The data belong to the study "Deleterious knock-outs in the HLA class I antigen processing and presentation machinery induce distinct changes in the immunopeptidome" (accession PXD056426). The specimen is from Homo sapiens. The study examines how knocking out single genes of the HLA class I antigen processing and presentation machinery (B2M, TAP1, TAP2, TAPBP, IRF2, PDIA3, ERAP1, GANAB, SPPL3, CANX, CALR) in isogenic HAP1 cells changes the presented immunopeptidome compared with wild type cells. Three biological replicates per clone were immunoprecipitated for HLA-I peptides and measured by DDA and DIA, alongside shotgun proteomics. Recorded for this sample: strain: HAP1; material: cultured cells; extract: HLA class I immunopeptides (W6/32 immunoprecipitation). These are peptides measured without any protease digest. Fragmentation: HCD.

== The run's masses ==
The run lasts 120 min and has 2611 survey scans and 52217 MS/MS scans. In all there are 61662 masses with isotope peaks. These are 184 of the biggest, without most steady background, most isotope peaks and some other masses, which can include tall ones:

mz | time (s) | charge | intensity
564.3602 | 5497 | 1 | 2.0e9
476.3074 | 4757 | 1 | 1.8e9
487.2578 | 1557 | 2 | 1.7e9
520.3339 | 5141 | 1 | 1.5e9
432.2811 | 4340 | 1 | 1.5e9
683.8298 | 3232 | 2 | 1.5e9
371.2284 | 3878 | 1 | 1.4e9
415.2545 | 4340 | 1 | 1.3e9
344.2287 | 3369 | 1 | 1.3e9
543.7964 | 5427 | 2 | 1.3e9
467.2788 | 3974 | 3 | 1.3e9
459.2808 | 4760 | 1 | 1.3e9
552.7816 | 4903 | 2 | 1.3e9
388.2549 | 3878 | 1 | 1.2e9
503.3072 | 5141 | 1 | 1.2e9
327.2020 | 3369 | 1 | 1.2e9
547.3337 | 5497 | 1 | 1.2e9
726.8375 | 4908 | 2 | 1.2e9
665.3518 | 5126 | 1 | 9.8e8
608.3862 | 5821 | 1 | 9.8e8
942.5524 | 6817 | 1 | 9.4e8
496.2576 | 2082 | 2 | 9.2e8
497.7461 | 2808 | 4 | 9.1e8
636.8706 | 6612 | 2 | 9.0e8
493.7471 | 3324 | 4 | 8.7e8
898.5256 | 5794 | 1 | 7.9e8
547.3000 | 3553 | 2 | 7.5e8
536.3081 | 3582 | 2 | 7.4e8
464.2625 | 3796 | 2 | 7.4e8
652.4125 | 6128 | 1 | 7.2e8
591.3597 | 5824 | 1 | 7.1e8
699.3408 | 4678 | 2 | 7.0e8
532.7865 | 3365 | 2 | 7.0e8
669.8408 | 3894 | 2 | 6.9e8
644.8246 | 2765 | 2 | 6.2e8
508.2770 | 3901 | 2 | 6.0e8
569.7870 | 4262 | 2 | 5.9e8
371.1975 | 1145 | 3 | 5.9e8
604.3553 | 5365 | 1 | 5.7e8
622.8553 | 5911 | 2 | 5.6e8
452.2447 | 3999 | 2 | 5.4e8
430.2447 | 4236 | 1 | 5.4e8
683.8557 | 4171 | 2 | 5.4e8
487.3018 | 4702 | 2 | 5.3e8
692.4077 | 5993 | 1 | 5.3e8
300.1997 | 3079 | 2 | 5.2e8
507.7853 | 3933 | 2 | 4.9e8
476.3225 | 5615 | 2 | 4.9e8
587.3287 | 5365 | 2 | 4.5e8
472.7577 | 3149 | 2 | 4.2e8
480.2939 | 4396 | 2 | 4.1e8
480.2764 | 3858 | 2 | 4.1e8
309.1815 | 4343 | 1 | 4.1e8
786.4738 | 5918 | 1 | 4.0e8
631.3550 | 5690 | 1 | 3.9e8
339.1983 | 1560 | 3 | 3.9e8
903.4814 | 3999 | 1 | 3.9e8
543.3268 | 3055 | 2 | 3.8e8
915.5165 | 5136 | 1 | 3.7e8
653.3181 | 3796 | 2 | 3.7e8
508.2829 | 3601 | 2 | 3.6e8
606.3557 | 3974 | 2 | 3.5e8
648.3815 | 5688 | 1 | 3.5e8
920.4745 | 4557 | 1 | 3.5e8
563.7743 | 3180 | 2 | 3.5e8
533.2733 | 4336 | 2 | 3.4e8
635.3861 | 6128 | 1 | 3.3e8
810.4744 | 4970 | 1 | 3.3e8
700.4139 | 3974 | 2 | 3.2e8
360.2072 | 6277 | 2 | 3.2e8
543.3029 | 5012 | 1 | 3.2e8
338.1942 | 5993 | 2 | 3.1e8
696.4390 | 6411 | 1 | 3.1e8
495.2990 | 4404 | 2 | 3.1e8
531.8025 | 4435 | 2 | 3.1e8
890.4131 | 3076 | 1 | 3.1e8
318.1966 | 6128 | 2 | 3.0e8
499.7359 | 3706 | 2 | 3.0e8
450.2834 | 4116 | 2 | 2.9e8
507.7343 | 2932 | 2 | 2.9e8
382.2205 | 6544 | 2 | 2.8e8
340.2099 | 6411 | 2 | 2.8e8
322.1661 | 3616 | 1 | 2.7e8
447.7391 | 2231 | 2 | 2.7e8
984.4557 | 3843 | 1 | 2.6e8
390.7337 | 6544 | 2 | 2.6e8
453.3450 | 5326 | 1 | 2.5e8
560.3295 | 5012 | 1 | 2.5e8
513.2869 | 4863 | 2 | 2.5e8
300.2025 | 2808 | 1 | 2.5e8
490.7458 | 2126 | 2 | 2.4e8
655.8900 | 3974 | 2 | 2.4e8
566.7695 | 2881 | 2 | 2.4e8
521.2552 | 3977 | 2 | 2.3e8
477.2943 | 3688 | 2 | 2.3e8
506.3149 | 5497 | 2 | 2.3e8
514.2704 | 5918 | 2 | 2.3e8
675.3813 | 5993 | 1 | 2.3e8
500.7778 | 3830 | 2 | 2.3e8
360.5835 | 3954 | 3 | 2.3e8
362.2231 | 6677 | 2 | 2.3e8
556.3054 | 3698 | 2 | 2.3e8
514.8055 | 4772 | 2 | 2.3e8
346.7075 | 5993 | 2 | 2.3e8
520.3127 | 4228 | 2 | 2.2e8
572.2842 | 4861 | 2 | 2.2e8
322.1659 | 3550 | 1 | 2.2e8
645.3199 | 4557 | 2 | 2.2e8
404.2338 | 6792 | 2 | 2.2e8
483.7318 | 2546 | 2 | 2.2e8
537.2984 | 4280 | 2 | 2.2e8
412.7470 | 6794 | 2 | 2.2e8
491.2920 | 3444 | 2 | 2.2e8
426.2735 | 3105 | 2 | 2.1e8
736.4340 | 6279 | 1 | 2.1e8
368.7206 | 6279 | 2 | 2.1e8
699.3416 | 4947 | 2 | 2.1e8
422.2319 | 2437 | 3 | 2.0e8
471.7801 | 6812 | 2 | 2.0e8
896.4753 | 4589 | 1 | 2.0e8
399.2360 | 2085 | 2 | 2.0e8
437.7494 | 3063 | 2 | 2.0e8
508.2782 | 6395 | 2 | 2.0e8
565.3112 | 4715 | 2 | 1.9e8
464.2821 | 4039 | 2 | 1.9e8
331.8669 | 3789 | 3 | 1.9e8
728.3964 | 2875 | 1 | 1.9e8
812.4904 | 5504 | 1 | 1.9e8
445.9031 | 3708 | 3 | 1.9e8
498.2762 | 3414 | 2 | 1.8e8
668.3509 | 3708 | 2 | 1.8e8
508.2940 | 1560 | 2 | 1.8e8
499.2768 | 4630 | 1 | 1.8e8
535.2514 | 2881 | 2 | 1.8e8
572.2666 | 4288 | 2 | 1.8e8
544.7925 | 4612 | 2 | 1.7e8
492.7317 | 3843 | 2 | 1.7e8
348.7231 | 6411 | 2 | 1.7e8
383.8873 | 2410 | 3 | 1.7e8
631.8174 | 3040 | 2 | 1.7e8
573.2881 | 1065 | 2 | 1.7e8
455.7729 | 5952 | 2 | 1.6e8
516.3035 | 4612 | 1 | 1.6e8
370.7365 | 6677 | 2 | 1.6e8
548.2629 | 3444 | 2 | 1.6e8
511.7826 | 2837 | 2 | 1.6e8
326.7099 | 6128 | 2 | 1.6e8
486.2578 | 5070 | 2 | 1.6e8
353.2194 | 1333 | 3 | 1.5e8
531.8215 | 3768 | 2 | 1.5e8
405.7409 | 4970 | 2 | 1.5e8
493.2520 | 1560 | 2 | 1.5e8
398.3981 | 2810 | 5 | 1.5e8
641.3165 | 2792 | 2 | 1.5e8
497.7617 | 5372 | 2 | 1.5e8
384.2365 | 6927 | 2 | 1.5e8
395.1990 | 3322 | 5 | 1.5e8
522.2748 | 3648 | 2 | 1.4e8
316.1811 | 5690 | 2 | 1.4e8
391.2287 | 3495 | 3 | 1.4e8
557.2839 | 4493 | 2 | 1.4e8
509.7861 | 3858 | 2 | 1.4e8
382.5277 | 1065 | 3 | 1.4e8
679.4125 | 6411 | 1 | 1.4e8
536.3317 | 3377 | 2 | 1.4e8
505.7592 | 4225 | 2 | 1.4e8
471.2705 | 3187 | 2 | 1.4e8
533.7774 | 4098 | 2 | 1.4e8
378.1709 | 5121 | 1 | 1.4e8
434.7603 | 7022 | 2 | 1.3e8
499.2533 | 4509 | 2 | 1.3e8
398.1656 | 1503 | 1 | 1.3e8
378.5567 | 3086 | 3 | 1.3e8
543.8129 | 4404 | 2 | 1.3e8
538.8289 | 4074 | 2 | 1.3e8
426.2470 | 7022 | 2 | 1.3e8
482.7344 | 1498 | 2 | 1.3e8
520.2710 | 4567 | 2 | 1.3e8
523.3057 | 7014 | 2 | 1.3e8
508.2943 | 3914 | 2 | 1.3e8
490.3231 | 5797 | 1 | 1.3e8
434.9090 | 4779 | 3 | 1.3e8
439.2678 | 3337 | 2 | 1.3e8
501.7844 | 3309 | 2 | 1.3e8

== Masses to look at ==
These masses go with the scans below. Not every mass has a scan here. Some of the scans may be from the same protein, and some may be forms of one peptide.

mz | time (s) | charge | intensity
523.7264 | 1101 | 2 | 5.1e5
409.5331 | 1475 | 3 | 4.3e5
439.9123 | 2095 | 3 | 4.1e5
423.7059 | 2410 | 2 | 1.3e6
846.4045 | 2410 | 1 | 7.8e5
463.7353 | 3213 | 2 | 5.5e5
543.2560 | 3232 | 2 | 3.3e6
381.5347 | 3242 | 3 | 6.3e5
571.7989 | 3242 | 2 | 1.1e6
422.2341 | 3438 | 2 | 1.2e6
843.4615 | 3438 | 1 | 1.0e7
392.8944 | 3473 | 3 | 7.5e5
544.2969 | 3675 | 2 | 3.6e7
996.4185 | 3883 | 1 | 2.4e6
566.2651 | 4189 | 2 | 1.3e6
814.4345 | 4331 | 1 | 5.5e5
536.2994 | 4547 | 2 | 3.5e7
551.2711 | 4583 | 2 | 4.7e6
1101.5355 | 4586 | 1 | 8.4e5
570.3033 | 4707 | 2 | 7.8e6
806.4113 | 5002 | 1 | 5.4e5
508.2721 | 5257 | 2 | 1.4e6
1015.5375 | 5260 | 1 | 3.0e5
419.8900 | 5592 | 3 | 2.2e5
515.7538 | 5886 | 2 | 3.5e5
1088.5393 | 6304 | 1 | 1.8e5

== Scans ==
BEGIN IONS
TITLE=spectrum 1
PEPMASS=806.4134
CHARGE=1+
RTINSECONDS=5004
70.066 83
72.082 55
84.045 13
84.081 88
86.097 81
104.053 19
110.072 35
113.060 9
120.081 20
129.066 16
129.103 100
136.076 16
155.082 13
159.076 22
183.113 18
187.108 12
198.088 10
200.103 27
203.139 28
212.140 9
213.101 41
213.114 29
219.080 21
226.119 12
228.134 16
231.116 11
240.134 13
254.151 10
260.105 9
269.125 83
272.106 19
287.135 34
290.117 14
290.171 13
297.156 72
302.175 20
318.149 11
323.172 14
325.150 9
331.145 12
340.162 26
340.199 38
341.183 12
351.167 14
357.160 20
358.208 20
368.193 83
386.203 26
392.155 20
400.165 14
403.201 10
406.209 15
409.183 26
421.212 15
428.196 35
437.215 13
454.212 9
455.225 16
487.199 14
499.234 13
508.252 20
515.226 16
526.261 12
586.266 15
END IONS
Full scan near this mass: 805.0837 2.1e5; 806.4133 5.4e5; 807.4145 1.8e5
Fragment annotation: 203.139: y2, 290.171: y3, 421.212: y4, 129.066: b2, 200.103: b3, 287.135: b4, 386.203: b5, 403.201: y4-H2O, 269.125: b4-H2O, 368.193: b5-H2O, 499.234: b6-H2O, 586.266: b7-H2O, 358.208: a5, 272.106: internal-MSA-H2O, 290.117: internal-MSA, 318.149: internal-SVM, 72.082: V immonium, 86.097: L/I immonium, 104.053: M immonium
Putative peptide: GAASVMSAL - 95%

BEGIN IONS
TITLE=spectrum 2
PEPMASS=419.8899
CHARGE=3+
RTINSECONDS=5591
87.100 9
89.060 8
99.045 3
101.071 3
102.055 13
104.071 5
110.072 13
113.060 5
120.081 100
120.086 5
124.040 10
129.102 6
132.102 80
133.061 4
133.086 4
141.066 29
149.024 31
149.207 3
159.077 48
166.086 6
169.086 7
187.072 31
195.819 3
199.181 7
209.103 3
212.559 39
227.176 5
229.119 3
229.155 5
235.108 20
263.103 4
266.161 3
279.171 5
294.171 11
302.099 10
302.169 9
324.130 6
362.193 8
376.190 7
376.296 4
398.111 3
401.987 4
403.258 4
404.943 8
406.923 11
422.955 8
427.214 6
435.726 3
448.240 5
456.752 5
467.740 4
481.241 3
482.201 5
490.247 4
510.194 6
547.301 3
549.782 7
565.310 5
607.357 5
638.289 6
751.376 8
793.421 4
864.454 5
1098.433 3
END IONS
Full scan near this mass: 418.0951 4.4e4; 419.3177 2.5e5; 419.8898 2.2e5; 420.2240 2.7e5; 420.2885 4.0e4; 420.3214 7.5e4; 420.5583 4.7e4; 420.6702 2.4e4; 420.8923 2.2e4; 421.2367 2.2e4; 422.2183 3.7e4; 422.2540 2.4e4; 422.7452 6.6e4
Fragment annotation: 132.102: y1, 279.171: y2, 187.072: b2, 302.099: b3, 510.194: b5, 638.289: b6, 751.376: b7, 376.190: b7²⁺, 864.454: b8, 490.247: b9²⁺, 481.241: b9-H2O²⁺, 159.077: a2, 482.201: a5, 199.181: internal-LI-CO, 209.103: internal-AH, 227.176: internal-LI, 229.119: internal-ID, 235.108: internal-DF-CO, 263.103: internal-DF, 266.161: internal-HK, 324.130: internal-DAH, 102.055: E immonium, 110.072: H immonium, 120.081: F immonium
Putative peptide: GEDAHKLIDFL - 99%

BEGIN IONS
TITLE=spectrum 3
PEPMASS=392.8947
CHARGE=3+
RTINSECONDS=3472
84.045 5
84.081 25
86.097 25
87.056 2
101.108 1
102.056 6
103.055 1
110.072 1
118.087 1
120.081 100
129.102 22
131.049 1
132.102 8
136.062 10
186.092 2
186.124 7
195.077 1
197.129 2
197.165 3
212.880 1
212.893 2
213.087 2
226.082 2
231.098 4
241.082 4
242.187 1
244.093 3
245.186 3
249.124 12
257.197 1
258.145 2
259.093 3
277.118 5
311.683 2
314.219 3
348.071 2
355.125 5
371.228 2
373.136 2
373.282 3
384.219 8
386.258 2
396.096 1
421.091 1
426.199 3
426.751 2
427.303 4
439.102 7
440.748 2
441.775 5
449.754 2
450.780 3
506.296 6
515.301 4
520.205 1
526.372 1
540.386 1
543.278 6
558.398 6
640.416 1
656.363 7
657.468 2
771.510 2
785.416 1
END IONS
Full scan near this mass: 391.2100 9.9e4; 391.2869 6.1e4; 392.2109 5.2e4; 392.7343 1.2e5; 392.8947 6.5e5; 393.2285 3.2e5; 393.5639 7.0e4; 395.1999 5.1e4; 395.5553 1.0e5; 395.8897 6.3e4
Fragment annotation: 132.102: y1, 245.186: y2, 373.282: y3, 558.398: y5, 657.468: y6, 771.510: y7, 386.258: y7²⁺, 450.780: y8²⁺, 515.301: y9²⁺, 277.118: b2, 520.205: b4, 441.775: y8-H2O²⁺, 506.296: y9-H2O²⁺, 249.124: a2, 186.124: internal-GK, 226.082: internal-EN-H2O, 231.098: internal-EE-CO, 241.082: internal-EE-H2O, 242.187: internal-KL, 244.093: internal-EN, 257.197: internal-KK, 259.093: internal-EE, 314.219: internal-GKK, 355.125: internal-EEN-H2O, 373.136: internal-EEN, 427.303: internal-GKKL, 84.045: E-H2O immonium, 84.081: K-NH3 immonium, 86.097: L/I immonium, 87.056: N immonium, 101.108: K immonium, 102.056: E immonium, 120.081: F immonium
Putative peptide: FEENVGKKLL - 99%

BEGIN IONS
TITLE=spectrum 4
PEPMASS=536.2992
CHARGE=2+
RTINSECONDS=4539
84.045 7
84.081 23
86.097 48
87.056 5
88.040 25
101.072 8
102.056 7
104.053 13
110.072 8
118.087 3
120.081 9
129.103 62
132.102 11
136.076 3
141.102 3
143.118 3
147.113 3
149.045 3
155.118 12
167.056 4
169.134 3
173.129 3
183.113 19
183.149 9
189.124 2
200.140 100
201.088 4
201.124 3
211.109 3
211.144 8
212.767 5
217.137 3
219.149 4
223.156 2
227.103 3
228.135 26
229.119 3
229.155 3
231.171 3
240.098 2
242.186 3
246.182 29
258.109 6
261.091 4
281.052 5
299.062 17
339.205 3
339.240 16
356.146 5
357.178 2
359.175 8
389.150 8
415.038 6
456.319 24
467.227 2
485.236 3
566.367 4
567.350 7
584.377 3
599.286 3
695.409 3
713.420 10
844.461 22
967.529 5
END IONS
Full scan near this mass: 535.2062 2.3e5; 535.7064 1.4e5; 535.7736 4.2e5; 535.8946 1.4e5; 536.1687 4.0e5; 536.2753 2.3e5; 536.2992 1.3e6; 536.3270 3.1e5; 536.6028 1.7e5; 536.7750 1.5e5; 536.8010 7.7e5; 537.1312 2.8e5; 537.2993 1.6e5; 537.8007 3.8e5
Fragment annotation: 118.087: y1, 246.182: y2, 456.319: y4, 584.377: y5, 713.420: y6, 844.461: y7, 228.135: b2, 359.175: b3, 229.155: y2-NH3, 567.350: y5-NH3, 695.409: y6-H2O, 211.109: b2-NH3, 87.056: a1, 200.140: a2, 183.149: internal-PI-CO, 211.144: internal-PI, 240.098: internal-EQ-H2O, 242.186: internal-IK, 258.109: internal-EQ, 261.091: internal-ME, 339.205: internal-QPI, 339.240: internal-PIK, 389.150: internal-MEQ, 84.045: E-H2O immonium, 84.081: K-NH3 immonium, 86.097: L/I immonium, 101.072: Q immonium, 102.056: E immonium, 104.053: M immonium
Putative peptide: NLMEQPIKV - 99%

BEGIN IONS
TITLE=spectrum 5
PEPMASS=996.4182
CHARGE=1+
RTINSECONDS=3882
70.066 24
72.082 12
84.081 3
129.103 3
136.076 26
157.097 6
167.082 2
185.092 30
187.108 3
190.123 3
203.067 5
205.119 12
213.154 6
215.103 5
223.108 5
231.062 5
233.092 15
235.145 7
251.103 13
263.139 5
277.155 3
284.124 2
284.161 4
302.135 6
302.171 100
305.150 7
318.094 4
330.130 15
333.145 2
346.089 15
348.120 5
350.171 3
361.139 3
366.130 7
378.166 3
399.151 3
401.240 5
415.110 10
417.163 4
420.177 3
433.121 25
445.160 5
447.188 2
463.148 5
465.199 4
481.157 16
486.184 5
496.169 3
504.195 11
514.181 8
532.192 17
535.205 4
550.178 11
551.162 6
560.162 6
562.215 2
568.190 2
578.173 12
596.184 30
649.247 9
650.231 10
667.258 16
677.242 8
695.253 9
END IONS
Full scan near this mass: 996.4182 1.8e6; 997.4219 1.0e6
Fragment annotation: 205.119: y2, 302.171: y3, 401.240: y4, 251.103: b2, 366.130: b3, 481.157: b4, 596.184: b5, 695.253: b6, 187.108: y2-H2O, 284.161: y3-H2O, 463.148: b4-H2O, 578.173: b5-H2O, 677.242: b6-H2O, 223.108: a2, 568.190: a5, 667.258: a6, 157.097: internal-PS-CO, 167.082: internal-PS-H2O, 185.092: internal-PS, 203.067: internal-SD, 215.103: internal-DV, 231.062: internal-DD, 318.094: internal-SDD, 330.130: internal-DDV, 346.089: internal-DDD, 433.121: internal-SDDD, 445.160: internal-DDDV, 70.066: P immonium, 72.082: V immonium, 136.076: Y immonium
Putative peptide: YSDDDVPSV - 99%

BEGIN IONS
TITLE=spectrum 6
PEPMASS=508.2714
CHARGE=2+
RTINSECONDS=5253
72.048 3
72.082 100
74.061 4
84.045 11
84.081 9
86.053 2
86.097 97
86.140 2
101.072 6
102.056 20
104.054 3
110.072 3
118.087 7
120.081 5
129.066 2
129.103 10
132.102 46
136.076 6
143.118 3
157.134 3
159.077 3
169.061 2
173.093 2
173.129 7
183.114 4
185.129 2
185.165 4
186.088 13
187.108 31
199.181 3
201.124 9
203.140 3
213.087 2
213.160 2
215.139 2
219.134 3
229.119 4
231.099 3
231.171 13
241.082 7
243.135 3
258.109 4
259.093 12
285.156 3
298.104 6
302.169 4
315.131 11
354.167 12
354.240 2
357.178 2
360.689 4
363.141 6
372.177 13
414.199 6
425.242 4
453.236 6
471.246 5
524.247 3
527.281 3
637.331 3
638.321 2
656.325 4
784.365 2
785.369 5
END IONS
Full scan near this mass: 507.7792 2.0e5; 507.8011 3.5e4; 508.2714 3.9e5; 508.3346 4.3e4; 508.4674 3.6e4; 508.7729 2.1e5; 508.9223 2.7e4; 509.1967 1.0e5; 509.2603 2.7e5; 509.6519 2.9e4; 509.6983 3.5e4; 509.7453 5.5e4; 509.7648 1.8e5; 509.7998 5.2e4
Fragment annotation: 132.102: y1, 231.171: y2, 259.093: b2, 372.177: b3, 471.246: b4, 656.325: b6, 785.369: b7, 213.160: y2-H2O, 527.281: y5-H2O, 241.082: b2-H2O, 354.167: b3-H2O, 453.236: b4-H2O, 638.321: b6-H2O, 102.056: a1, 231.099: a2, 186.088: internal-GQ, 201.124: internal-EV-CO, 215.139: internal-EL-CO, 229.119: internal-EV, 243.135: internal-EL, 258.109: internal-QE, 285.156: internal-VGQ, 315.131: internal-GQE, 357.178: internal-QEV, 414.199: internal-VGQE, 72.082: V immonium, 84.045: E-H2O immonium, 86.097: L/I immonium, 101.072: Q immonium
Putative peptide: EELVGQEVL - 99%

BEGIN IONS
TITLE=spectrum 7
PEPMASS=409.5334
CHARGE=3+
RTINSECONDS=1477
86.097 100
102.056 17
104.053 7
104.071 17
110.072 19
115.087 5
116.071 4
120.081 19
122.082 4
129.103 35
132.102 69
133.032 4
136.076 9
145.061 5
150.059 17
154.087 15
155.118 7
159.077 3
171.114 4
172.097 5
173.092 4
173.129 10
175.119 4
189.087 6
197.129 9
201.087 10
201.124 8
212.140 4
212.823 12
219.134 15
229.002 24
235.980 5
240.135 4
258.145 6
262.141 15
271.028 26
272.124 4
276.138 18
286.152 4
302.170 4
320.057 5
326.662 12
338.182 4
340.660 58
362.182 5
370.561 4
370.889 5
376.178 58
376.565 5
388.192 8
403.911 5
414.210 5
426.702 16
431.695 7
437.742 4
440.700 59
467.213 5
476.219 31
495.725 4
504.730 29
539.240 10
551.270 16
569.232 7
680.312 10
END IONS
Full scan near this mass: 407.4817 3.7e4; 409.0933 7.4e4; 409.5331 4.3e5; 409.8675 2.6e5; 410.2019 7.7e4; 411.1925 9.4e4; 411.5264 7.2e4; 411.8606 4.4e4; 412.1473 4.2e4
Fragment annotation: 132.102: y1, 219.134: y2, 286.152: b2, 414.210: b4, 551.270: b5, 276.138: b5²⁺, 680.312: b6, 340.660: b6²⁺, 376.178: b7²⁺, 440.700: b8²⁺, 476.219: b9²⁺, 504.730: b10²⁺, 201.124: y2-H2O, 258.145: y3-H2O, 431.695: b8-H2O²⁺, 467.213: b9-H2O²⁺, 495.725: b10-H2O²⁺, 539.240: b11-H2O²⁺, 145.061: internal-GS, 173.092: internal-EA-CO, 201.087: internal-EA, 272.124: internal-AEA, 86.097: L/I immonium, 102.056: E immonium, 110.072: H immonium
Putative peptide: REAGHEAEAGSL - 99%

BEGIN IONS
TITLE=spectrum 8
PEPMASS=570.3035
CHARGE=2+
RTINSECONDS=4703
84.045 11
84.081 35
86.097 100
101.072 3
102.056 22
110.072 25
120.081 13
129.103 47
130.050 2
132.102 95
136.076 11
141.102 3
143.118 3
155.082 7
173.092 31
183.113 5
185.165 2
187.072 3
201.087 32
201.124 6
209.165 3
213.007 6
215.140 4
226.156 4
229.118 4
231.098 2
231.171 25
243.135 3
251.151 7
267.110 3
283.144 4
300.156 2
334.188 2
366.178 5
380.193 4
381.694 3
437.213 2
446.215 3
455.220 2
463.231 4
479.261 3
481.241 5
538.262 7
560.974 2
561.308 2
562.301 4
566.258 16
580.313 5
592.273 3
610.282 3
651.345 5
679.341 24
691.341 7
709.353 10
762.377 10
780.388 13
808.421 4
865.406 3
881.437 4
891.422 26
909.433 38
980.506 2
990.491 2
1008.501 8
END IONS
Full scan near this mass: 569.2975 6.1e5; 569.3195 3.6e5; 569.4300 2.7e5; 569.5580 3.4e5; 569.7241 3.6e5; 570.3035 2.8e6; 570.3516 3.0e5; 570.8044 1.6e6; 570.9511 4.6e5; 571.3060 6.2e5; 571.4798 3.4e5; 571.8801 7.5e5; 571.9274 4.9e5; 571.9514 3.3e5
Fragment annotation: 132.102: y1, 231.171: y2, 201.087: b2, 300.156: b3, 566.258: b5, 679.341: b6, 780.388: b7, 909.433: b8, 455.220: b8²⁺, 1008.501: b9, 762.377: b7-H2O, 381.694: b7-H2O²⁺, 891.422: b8-H2O, 446.215: b8-H2O²⁺, 990.491: b9-H2O, 173.092: a2, 538.262: a5, 651.345: a6, 881.437: a8, 980.506: a9, 201.124: internal-EV-CO, 215.140: internal-LT, 229.118: internal-EV, 231.098: internal-TE, 251.151: internal-HL, 267.110: internal-EH, 366.178: internal-VEH, 380.193: internal-EHL, 479.261: internal-VEHL, 481.241: internal-EHLT, 84.045: E-H2O immonium, 86.097: L/I immonium, 102.056: E immonium, 110.072: H immonium
Putative peptide: AEVEHLTEVL - 98%

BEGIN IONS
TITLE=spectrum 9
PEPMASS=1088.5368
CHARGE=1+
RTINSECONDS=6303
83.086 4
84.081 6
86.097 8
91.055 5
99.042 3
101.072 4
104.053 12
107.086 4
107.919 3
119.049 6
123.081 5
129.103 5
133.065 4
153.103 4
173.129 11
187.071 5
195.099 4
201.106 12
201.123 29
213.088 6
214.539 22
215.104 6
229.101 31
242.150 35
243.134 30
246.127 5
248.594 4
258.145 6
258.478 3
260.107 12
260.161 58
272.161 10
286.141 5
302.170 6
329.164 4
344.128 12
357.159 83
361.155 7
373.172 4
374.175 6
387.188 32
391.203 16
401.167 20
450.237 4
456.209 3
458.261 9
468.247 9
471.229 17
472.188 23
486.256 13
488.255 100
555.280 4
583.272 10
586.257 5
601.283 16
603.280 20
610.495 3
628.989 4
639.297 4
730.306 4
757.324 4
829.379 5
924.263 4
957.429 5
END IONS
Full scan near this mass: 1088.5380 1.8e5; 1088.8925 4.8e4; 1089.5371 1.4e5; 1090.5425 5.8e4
Fragment annotation: 260.161: y2, 391.203: y3, 488.255: y4, 603.280: y5, 201.123: b2, 272.161: b3, 387.188: b4, 486.256: b5, 601.283: b6, 829.379: b8, 957.429: b9, 242.150: y2-H2O, 586.257: y5-NH3, 468.247: b5-H2O, 583.272: b6-H2O, 173.129: a2, 458.261: a5, 187.071: internal-AD, 201.106: internal-PM-CO, 213.088: internal-DP, 215.104: internal-DV, 229.101: internal-PM, 260.107: internal-MQ, 286.141: internal-ADV, 344.128: internal-DPM, 357.159: internal-PMQ, 401.167: internal-ADVD, 472.188: internal-DPMQ, 86.097: L/I immonium, 101.072: Q immonium, 104.053: M immonium
Putative peptide: SLADVDPMQL - 99%

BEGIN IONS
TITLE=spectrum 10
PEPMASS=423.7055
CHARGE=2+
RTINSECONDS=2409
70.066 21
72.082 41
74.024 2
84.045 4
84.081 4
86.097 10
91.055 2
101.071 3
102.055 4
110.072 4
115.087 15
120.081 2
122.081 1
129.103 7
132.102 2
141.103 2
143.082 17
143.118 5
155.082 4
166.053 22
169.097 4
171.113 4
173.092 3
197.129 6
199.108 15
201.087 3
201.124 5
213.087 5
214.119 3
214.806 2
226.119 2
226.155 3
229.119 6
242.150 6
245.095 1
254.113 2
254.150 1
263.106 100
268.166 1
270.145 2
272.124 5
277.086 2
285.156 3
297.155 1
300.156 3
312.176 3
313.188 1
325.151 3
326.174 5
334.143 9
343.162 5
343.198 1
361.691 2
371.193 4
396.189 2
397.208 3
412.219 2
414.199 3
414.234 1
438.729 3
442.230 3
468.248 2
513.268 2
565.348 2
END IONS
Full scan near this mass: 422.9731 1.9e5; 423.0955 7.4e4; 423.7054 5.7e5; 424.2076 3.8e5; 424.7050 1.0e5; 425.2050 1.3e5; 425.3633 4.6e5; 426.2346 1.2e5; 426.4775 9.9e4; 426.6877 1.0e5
Fragment annotation: 166.053: y1, 263.106: y2, 334.143: y3, 143.082: b2, 242.150: b3, 371.193: b4, 442.230: b5, 513.268: b6, 199.108: y2-CH4SO, 245.095: y2-H2O, 270.145: y3-CH4SO, 412.219: y5-CH4SO, 115.087: a2, 343.198: a4, 414.234: a5, 141.103: internal-AP-CO, 143.118: internal-AV-CO, 169.097: internal-AP, 171.113: internal-AV, 173.092: internal-EA-CO, 201.087: internal-EA, 201.124: internal-VE-CO, 214.119: internal-AAA, 229.119: internal-VE, 254.113: internal-EAA-H2O, 272.124: internal-EAA, 300.156: internal-AVE, 343.162: internal-EAAA, 70.066: P immonium, 72.082: V immonium, 84.045: E-H2O immonium, 102.055: E immonium
Putative peptide: AAVEAAAPM(ox) - 99%

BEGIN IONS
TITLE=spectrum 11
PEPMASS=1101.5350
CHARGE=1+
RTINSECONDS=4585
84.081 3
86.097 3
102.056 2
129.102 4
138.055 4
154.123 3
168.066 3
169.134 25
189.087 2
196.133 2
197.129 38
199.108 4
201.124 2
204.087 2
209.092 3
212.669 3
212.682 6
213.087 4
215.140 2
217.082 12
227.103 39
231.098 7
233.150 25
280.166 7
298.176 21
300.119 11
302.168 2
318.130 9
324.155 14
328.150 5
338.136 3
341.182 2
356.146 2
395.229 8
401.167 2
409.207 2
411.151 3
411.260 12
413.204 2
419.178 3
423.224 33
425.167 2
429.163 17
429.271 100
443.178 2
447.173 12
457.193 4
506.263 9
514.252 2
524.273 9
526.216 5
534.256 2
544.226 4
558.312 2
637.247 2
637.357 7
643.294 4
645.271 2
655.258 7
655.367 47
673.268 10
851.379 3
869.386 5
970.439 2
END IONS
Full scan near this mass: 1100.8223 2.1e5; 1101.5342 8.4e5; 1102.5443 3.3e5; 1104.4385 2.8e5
Fragment annotation: 233.150: y2, 429.271: y4, 558.312: y5, 655.367: y6, 217.082: b2, 318.130: b3, 447.173: b4, 544.226: b5, 673.268: b6, 869.386: b8, 970.439: b9, 215.140: y2-H2O, 411.260: y4-H2O, 637.357: y6-H2O, 526.216: b5-H2O, 655.258: b6-H2O, 851.379: b8-H2O, 189.087: a2, 419.178: a4, 645.271: a6, 169.134: internal-PV-CO, 197.129: internal-PV, 199.108: internal-EP-CO, 201.124: internal-VT, 209.092: internal-EP-H2O, 213.087: internal-ET-H2O, 227.103: internal-EP, 231.098: internal-ET, 280.166: internal-PVT-H2O, 298.176: internal-PVT, 324.155: internal-PEP, 328.150: internal-TEP, 338.136: internal-EPE-H2O, 356.146: internal-EPE, 423.224: internal-PEPV, 457.193: internal-ETEP, 524.273: internal-PEPVT, 86.097: L/I immonium, 102.056: E immonium
Putative peptide: SETEPEPVTL - 99%

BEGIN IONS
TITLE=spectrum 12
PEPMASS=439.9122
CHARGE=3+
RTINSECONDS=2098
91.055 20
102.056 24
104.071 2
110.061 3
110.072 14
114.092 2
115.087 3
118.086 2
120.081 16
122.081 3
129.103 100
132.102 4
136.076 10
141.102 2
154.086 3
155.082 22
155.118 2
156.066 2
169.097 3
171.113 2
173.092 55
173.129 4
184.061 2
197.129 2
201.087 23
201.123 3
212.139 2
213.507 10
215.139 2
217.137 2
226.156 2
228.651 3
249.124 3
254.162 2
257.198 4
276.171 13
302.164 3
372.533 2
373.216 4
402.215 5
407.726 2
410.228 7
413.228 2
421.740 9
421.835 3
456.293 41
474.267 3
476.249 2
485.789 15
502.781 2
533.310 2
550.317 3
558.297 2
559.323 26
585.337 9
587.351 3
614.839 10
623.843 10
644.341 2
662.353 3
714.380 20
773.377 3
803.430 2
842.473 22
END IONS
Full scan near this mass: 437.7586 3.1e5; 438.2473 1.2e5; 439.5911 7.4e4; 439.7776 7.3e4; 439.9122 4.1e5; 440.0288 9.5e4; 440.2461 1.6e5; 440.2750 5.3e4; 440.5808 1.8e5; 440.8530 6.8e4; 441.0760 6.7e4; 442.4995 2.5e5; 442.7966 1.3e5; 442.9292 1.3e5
Fragment annotation: 132.102: y1, 456.293: y4, 228.651: y4²⁺, 585.337: y5, 714.380: y6, 842.473: y7, 421.740: y7²⁺, 485.789: y8²⁺, 559.323: y9²⁺, 373.216: y9³⁺, 623.843: y10²⁺, 201.087: b2, 476.249: b4, 558.297: b9²⁺, 114.092: y1-H2O, 413.228: y7-NH3²⁺, 550.317: y9-H2O²⁺, 614.839: y10-H2O²⁺, 173.092: a2, 254.162: internal-PR, 257.198: internal-KK, 276.171: internal-FK, 533.310: internal-EFKK, 102.056: E immonium, 120.081: F immonium
Putative peptide: AEFKKEEPRAL - 99%

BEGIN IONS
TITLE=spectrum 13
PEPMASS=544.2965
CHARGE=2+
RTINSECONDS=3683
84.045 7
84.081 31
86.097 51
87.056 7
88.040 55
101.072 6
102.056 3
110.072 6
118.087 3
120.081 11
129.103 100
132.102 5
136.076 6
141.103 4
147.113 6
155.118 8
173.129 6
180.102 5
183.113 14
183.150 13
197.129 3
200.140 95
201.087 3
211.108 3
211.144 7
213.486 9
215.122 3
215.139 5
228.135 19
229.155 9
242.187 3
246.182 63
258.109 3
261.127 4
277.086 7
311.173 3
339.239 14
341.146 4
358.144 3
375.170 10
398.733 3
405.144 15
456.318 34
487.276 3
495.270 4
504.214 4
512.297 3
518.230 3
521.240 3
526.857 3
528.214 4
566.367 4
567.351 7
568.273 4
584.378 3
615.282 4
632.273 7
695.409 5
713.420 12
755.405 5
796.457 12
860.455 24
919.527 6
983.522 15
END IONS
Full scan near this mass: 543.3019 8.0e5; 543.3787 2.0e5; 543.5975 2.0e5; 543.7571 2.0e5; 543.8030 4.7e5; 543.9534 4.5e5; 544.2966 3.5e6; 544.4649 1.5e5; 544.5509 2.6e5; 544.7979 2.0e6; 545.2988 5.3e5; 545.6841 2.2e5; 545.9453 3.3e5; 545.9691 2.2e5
Relative to scan 4, this peptide measures about 15.99 Da heavier. Shared peaks include that scan's b2, y1, y2, y4, y5 and y6. Moved by the same mass: scan 4's b3 to 375.170, y7 to 860.455.
Fragment annotation: 118.087: y1, 246.182: y2, 456.318: y4, 584.378: y5, 713.420: y6, 860.455: y7, 487.276: y8²⁺, 228.135: b2, 375.170: b3, 504.214: b4, 632.273: b5, 229.155: y2-NH3, 567.351: y5-NH3, 695.409: y6-H2O, 796.457: y7-CH4SO, 211.108: b2-NH3, 311.173: b3-CH4SO, 358.144: b3-NH3, 568.273: b5-CH4SO, 87.056: a1, 200.140: a2, 512.297: precursor-CH4SO²⁺, 183.150: internal-PI-CO, 211.144: internal-PI, 242.187: internal-IK, 258.109: internal-EQ, 261.127: internal-LM(ox), 277.086: internal-M(ox)E, 339.239: internal-PIK, 405.144: internal-M(ox)EQ, 518.230: internal-LM(ox)EQ, 84.045: E-H2O immonium, 84.081: K-NH3 immonium, 86.097: L/I immonium, 101.072: Q immonium, 102.056: E immonium
Putative peptide: NLM(ox)EQPIKV - 99%

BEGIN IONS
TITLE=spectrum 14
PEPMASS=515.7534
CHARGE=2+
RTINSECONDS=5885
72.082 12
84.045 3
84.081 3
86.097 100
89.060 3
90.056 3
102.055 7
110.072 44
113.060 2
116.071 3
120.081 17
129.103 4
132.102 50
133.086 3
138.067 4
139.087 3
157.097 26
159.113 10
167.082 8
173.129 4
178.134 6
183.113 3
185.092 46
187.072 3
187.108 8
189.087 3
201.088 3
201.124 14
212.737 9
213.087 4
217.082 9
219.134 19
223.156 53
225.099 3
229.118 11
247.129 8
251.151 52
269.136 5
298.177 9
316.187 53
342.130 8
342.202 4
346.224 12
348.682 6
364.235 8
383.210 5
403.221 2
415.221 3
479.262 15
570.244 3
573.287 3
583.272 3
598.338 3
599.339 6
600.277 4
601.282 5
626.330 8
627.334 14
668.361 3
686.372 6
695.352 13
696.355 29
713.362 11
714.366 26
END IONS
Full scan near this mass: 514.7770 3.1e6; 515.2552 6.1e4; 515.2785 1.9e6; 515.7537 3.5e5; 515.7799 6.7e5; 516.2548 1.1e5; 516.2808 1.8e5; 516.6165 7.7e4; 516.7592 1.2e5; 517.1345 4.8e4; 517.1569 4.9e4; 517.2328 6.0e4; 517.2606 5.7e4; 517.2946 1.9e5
Fragment annotation: 132.102: y1, 247.129: y2, 217.082: b2, 229.118: y2-H2O, 342.202: y3-H2O, 189.087: a2, 342.130: internal-PDE, 570.244: internal-PDEID, 84.045: E-H2O immonium, 86.097: L/I immonium, 102.055: E immonium
Putative peptide: SELPDEIDI - 35%

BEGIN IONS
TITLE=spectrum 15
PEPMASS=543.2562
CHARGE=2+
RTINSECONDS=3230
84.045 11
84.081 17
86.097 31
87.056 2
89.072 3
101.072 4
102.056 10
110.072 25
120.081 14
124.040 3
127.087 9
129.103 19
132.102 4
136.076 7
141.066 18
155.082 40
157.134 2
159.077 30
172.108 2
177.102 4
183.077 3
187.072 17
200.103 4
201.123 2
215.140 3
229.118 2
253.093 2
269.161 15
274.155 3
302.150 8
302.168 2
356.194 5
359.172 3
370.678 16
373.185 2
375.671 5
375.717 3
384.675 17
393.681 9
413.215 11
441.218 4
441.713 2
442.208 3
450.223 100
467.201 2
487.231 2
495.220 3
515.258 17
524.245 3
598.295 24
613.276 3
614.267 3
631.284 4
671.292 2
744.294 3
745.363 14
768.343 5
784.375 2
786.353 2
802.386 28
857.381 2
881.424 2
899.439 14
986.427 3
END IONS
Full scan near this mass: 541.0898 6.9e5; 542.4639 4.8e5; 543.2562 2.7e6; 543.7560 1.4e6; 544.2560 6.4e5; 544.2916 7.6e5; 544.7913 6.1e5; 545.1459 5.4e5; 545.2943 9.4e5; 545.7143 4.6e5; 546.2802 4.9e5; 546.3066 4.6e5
Fragment annotation: 132.102: y1, 269.161: y2, 356.194: y3, 413.215: y4, 598.295: y6, 745.363: y7, 373.185: y7²⁺, 802.386: y8, 899.439: y9, 450.223: y9²⁺, 187.072: b2, 524.245: y5-NH3, 784.375: y8-H2O, 881.424: y9-H2O, 441.218: y9-H2O²⁺, 441.713: y9-NH3²⁺, 159.077: a2, 127.087: internal-PG-CO, 155.082: internal-PG, 302.150: internal-PGF, 359.172: internal-PGFG, 487.231: internal-PGFGQ, 84.045: E-H2O immonium, 86.097: L/I immonium, 101.072: Q immonium, 102.056: E immonium, 110.072: H immonium, 120.081: F immonium
Putative peptide: GEPGFGQGSHL - 99%

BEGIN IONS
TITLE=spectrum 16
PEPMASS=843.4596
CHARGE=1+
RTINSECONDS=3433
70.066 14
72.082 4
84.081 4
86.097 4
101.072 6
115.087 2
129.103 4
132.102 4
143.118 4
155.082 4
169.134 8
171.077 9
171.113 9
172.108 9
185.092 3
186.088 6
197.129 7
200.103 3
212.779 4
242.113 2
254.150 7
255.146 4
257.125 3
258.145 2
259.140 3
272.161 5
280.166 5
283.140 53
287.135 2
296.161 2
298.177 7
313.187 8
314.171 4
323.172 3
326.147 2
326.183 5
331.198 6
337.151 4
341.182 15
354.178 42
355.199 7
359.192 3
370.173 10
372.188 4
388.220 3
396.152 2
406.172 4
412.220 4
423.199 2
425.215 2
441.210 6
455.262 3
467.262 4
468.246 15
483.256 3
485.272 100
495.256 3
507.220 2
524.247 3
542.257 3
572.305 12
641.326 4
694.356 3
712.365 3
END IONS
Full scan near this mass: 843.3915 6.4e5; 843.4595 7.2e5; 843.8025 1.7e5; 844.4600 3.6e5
Fragment annotation: 132.102: y1, 331.198: y3, 388.220: y4, 485.272: y5, 572.305: y6, 171.113: b2, 272.161: b3, 359.192: b4, 641.326: b7, 712.365: b8, 313.187: y3-H2O, 468.246: y5-NH3, 341.182: b4-H2O, 495.256: b6-H2O, 694.356: b8-H2O, 143.118: a2, 155.082: internal-PG, 172.108: internal-QA-CO, 185.092: internal-SP, 186.088: internal-GQ, 200.103: internal-QA, 242.113: internal-SPG, 257.125: internal-GQA, 283.140: internal-PGQ, 354.178: internal-PGQA, 370.173: internal-SPGQ, 70.066: P immonium, 72.082: V immonium, 86.097: L/I immonium, 101.072: Q immonium
Putative peptide: AVTSPGQAL - 99%

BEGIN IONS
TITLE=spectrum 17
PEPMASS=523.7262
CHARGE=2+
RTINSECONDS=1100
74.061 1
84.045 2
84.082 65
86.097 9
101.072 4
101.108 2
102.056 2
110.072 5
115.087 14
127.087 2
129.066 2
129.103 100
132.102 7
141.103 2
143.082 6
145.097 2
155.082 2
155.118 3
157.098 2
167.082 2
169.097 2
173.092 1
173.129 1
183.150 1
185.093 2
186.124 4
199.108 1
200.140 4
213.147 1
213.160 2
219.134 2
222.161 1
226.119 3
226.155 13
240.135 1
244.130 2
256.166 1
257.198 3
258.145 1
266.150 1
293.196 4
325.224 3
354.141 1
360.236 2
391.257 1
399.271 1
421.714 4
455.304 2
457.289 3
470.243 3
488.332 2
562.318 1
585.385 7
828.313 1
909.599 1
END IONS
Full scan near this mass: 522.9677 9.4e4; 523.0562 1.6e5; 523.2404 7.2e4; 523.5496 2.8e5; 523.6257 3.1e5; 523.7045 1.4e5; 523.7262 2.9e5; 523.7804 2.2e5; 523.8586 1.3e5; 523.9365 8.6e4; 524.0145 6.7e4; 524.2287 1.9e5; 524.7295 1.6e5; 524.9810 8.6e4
Fragment annotation: 132.102: y1, 219.134: y2, 354.141: b3, 828.313: b8, 258.145: y3-H2O, 84.045: E-H2O immonium, 86.097: L/I immonium, 102.056: E immonium, 110.072: H immonium
Putative peptide: SEHSSENGSL - 90%

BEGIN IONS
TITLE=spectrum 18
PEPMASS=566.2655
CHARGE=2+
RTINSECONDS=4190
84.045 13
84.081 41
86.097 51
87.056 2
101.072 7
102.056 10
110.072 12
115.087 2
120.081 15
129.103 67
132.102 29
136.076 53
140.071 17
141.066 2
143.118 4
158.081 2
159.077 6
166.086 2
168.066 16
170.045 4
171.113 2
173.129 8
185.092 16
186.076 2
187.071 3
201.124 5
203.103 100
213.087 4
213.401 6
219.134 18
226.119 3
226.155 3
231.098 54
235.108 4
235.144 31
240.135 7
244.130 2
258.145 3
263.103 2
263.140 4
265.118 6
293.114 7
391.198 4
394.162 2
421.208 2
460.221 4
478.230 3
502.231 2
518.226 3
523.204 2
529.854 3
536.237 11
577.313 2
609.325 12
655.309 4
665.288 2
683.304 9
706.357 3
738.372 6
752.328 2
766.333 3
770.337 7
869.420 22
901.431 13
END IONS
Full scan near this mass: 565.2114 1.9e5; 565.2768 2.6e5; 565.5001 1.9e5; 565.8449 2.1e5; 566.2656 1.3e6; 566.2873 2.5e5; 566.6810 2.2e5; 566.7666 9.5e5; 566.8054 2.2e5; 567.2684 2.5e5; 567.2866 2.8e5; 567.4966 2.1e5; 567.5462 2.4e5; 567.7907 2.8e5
Fragment annotation: 132.102: y1, 219.134: y2, 609.325: y5, 738.372: y6, 901.431: y7, 231.098: b2, 394.162: b3, 523.204: b4, 766.333: b6, 201.124: y2-H2O, 213.087: b2-H2O, 203.103: a2, 235.108: internal-FS, 240.135: internal-EK-H2O, 244.130: internal-KD, 258.145: internal-EK, 263.103: internal-DF, 265.118: internal-EY-CO, 293.114: internal-EY, 391.198: internal-KDF, 421.208: internal-YEK, 478.230: internal-KDFS, 536.237: internal-YEKD, 84.045: E-H2O immonium, 84.081: K-NH3 immonium, 86.097: L/I immonium, 102.056: E immonium, 120.081: F immonium, 136.076: Y immonium
Putative peptide: TEYEKDFSL - 99%

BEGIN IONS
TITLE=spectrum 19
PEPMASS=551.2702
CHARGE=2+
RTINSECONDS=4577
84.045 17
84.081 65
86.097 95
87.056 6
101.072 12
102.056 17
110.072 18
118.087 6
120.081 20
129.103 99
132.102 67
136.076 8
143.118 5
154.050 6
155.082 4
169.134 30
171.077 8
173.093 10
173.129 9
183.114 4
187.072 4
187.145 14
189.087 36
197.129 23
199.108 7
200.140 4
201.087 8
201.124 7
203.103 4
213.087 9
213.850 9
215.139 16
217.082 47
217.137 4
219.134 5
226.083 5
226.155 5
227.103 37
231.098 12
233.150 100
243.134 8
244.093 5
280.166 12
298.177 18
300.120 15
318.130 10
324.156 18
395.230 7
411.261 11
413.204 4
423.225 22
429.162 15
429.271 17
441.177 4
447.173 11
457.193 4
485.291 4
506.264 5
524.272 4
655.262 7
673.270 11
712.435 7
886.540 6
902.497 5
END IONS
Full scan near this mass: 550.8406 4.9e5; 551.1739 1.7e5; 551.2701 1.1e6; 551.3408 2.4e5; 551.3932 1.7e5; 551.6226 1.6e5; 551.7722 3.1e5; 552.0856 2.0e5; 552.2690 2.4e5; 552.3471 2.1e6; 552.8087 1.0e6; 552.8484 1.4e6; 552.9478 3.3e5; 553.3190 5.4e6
Same neutral mass as scan 11, in a different charge state and at about the same time. Shared peaks include scan 11's b2, b3, b4, b6, y2 and y4.
Fragment annotation: 132.102: y1, 233.150: y2, 429.271: y4, 217.082: b2, 318.130: b3, 447.173: b4, 673.270: b6, 215.139: y2-H2O, 411.261: y4-H2O, 300.120: b3-H2O, 429.162: b4-H2O, 655.262: b6-H2O, 189.087: a2, 169.134: internal-PV-CO, 173.129: internal-VT-CO, 183.114: internal-VT-H2O, 197.129: internal-PV, 199.108: internal-EP-CO, 201.124: internal-VT, 203.103: internal-ET-CO, 213.087: internal-ET-H2O, 227.103: internal-EP, 231.098: internal-ET, 280.166: internal-PVT-H2O, 298.177: internal-PVT, 324.156: internal-PEP, 423.225: internal-PEPV, 457.193: internal-ETEP, 524.272: internal-PEPVT, 84.045: E-H2O immonium, 86.097: L/I immonium, 102.056: E immonium
Putative peptide: SETEPEPVTL - 99%

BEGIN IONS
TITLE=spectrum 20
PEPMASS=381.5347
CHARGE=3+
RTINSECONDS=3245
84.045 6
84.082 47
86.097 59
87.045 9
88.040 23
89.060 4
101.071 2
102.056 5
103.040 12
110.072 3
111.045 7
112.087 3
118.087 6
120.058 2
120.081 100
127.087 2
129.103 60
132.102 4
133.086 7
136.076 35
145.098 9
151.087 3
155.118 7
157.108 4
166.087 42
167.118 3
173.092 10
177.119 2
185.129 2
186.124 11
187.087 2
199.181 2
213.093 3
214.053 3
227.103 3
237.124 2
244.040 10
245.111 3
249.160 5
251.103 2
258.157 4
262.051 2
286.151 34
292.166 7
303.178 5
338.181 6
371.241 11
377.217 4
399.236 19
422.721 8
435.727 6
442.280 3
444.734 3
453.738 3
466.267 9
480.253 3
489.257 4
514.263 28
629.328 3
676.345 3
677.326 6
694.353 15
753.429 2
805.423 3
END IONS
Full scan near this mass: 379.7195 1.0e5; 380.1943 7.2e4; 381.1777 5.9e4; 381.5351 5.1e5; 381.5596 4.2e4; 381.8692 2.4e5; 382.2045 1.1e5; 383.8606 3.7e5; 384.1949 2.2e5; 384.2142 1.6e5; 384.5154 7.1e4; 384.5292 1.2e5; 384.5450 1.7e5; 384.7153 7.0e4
Fragment annotation: 166.087: y1, 237.124: y2, 466.267: y4, 629.328: y5, 286.151: b2, 399.236: b3, 514.263: b4, 677.326: b5, 805.423: b6, 453.738: b7²⁺, 489.257: b8²⁺, 444.734: b7-H2O²⁺, 480.253: b8-H2O²⁺, 258.157: a2, 371.241: a3, 145.098: internal-TA-CO, 173.092: internal-TA, 292.166: internal-YK, 84.045: E-H2O immonium, 84.082: K-NH3 immonium, 86.097: L/I immonium, 88.040: D immonium, 102.056: E immonium, 112.087: R-NH3 immonium, 120.081: F immonium, 136.076: Y immonium
Putative peptide: REIDYKTAF - 99%

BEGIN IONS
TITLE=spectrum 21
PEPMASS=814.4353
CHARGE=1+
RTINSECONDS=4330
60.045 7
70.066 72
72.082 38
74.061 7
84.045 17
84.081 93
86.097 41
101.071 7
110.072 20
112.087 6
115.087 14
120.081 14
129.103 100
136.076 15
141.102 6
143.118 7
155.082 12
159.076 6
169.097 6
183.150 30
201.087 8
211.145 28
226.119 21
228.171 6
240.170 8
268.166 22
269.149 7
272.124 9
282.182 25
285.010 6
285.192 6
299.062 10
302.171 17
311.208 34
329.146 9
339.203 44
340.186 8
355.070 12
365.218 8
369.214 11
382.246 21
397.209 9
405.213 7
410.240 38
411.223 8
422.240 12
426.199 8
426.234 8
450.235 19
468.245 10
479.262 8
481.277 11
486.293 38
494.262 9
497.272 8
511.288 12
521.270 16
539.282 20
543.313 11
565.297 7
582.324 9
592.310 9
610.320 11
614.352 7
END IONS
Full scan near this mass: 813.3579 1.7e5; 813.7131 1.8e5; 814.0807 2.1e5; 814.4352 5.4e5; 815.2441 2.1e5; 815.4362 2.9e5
Fragment annotation: 486.293: y5, 543.313: y6, 614.352: y7, 201.087: b2, 272.124: b3, 329.146: b4, 426.199: b5, 539.282: b6, 610.320: b7, 521.270: b6-H2O, 592.310: b7-H2O, 511.288: a6, 582.324: a7, 226.119: internal-AGP, 268.166: internal-GPL, 282.182: internal-PLA, 339.203: internal-AGPL, 369.214: internal-PLAS, 60.045: S immonium, 70.066: P immonium, 72.082: V immonium, 84.045: E-H2O immonium, 86.097: L/I immonium
Putative peptide: AEAGPLASV - 99%

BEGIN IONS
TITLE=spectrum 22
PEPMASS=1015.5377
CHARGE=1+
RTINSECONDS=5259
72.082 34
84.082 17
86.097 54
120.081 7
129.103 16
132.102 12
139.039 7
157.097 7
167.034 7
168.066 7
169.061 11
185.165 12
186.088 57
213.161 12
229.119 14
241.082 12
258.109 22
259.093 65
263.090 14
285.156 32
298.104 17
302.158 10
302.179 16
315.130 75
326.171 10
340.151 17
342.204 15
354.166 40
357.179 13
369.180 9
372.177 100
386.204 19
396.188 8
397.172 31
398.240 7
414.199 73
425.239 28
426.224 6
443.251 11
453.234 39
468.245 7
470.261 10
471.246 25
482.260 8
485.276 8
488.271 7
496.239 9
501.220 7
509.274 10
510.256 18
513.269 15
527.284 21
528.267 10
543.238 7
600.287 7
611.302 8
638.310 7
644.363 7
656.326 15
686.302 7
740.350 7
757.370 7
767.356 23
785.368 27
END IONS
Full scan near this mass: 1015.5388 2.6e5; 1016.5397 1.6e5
The same neutral mass as scan 6, at another charge and at about the same time. The peaks in common include that scan's b2, b3, b4, b6, b7 and y1.
Fragment annotation: 132.102: y1, 488.271: y4, 644.363: y6, 259.093: b2, 372.177: b3, 471.246: b4, 528.267: b5, 656.326: b6, 785.368: b7, 213.161: y2-H2O, 342.204: y3-H2O, 470.261: y4-H2O, 527.284: y5-H2O, 453.234: b4-H2O, 510.256: b5-H2O, 638.310: b6-H2O, 767.356: b7-H2O, 443.251: a4, 757.370: a7, 285.156: internal-VGQ, 315.130: internal-GQE, 357.179: internal-QEV, 398.240: internal-LVGQ, 414.199: internal-VGQE, 72.082: V immonium, 86.097: L/I immonium
Putative peptide: EELVGQEVL - 99%

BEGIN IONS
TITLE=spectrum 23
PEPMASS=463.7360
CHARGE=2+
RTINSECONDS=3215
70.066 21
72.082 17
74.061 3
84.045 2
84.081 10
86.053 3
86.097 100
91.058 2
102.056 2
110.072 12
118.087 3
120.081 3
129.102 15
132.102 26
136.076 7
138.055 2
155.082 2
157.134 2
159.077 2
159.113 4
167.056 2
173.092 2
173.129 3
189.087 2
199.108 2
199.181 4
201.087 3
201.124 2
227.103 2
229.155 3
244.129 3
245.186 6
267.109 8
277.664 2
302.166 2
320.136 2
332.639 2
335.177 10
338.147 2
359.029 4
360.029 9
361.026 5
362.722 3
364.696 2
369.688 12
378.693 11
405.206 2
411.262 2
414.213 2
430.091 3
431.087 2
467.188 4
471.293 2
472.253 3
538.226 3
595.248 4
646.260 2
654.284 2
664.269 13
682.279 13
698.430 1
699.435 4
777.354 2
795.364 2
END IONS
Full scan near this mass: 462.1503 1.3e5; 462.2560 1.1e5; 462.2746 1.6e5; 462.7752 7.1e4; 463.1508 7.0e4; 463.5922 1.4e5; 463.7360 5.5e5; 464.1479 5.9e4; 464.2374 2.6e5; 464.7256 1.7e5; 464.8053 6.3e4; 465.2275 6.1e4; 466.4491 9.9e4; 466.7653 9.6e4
Fragment annotation: 132.102: y1, 245.186: y2, 267.109: b2, 338.147: b3, 467.188: b4, 538.226: b5, 595.248: b6, 682.279: b7, 795.364: b8, 320.136: b3-H2O, 664.269: b7-H2O, 332.639: b7-H2O²⁺, 777.354: b8-H2O, 654.284: a7, 173.092: internal-EA-CO, 173.129: internal-SL-CO, 201.087: internal-EA, 201.124: internal-SL, 84.045: E-H2O immonium, 86.097: L/I immonium, 102.056: E immonium, 110.072: H immonium
Putative peptide: HEAEAGSLL - 99%

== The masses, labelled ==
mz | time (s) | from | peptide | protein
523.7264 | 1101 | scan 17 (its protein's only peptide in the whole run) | SEHSSENGSL | BCL11A (or a close relative) (rests on one peptide)
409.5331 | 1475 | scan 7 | REAGHEAEAGSL | NBAS
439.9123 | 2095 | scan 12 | AEFKKEEPRAL | ZMYM1
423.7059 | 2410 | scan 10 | AAVEAAAPM(ox) | MMS19
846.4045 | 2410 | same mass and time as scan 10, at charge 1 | AAVEAAAPM(ox) | MMS19
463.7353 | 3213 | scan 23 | HEAEAGSLL | NBAS
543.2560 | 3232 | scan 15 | GEPGFGQGSHL | ATAD2
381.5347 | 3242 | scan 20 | REIDYKTAF | INTS8
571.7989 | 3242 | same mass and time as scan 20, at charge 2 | REIDYKTAF | INTS8
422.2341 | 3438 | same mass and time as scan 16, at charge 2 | AVTSPGQAL | ATAD2
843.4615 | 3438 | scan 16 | AVTSPGQAL | ATAD2
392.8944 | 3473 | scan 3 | FEENVGKKLL | CNNM1
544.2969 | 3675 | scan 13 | NLM(ox)EQPIKV | JUP
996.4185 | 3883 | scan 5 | YSDDDVPSV | ATAD2
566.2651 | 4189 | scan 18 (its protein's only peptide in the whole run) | TEYEKDFSL | ZNF484 (rests on one peptide)
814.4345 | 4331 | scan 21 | AEAGPLASV | ZC3HAV1L
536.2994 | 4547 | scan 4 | NLMEQPIKV | JUP
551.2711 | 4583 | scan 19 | SETEPEPVTL | HERPUD1
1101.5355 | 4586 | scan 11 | SETEPEPVTL | HERPUD1
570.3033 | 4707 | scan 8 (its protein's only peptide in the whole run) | AEVEHLTEVL | CCDC138 (rests on one peptide)
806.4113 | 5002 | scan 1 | GAASVMSAL | PLAAT3
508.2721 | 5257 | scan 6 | EELVGQEVL | PLAAT3
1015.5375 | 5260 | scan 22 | EELVGQEVL | PLAAT3
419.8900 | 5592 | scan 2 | GEDAHKLIDFL | CDC123
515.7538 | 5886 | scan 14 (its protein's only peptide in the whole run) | SELPDEIDI (only a guess) | DDX39B, if the peptide is right (rests on one peptide)
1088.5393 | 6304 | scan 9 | SLADVDPMQL | ATAD2

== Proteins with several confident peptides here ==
- Scans 1, 6 and 22: 2 peptides of Phospholipase A and acyltransferase 3 (PLAAT3, P53816). These scans cover residues 46-54 and 97-105 of its 162 residues.
- Scans 5, 9, 15 and 16: 4 peptides of ATPase family AAA domain-containing protein 2 (ATAD2, Q6PL18). These scans cover residues 410-419, 693-701, 750-758 and 799-809 of its 1390 residues.
- Scans 7 and 23: 2 peptides of NBAS subunit of NRZ tethering complex (NBAS, A2RRP1). These scans cover residues 2335-2347 of its 2371 residues.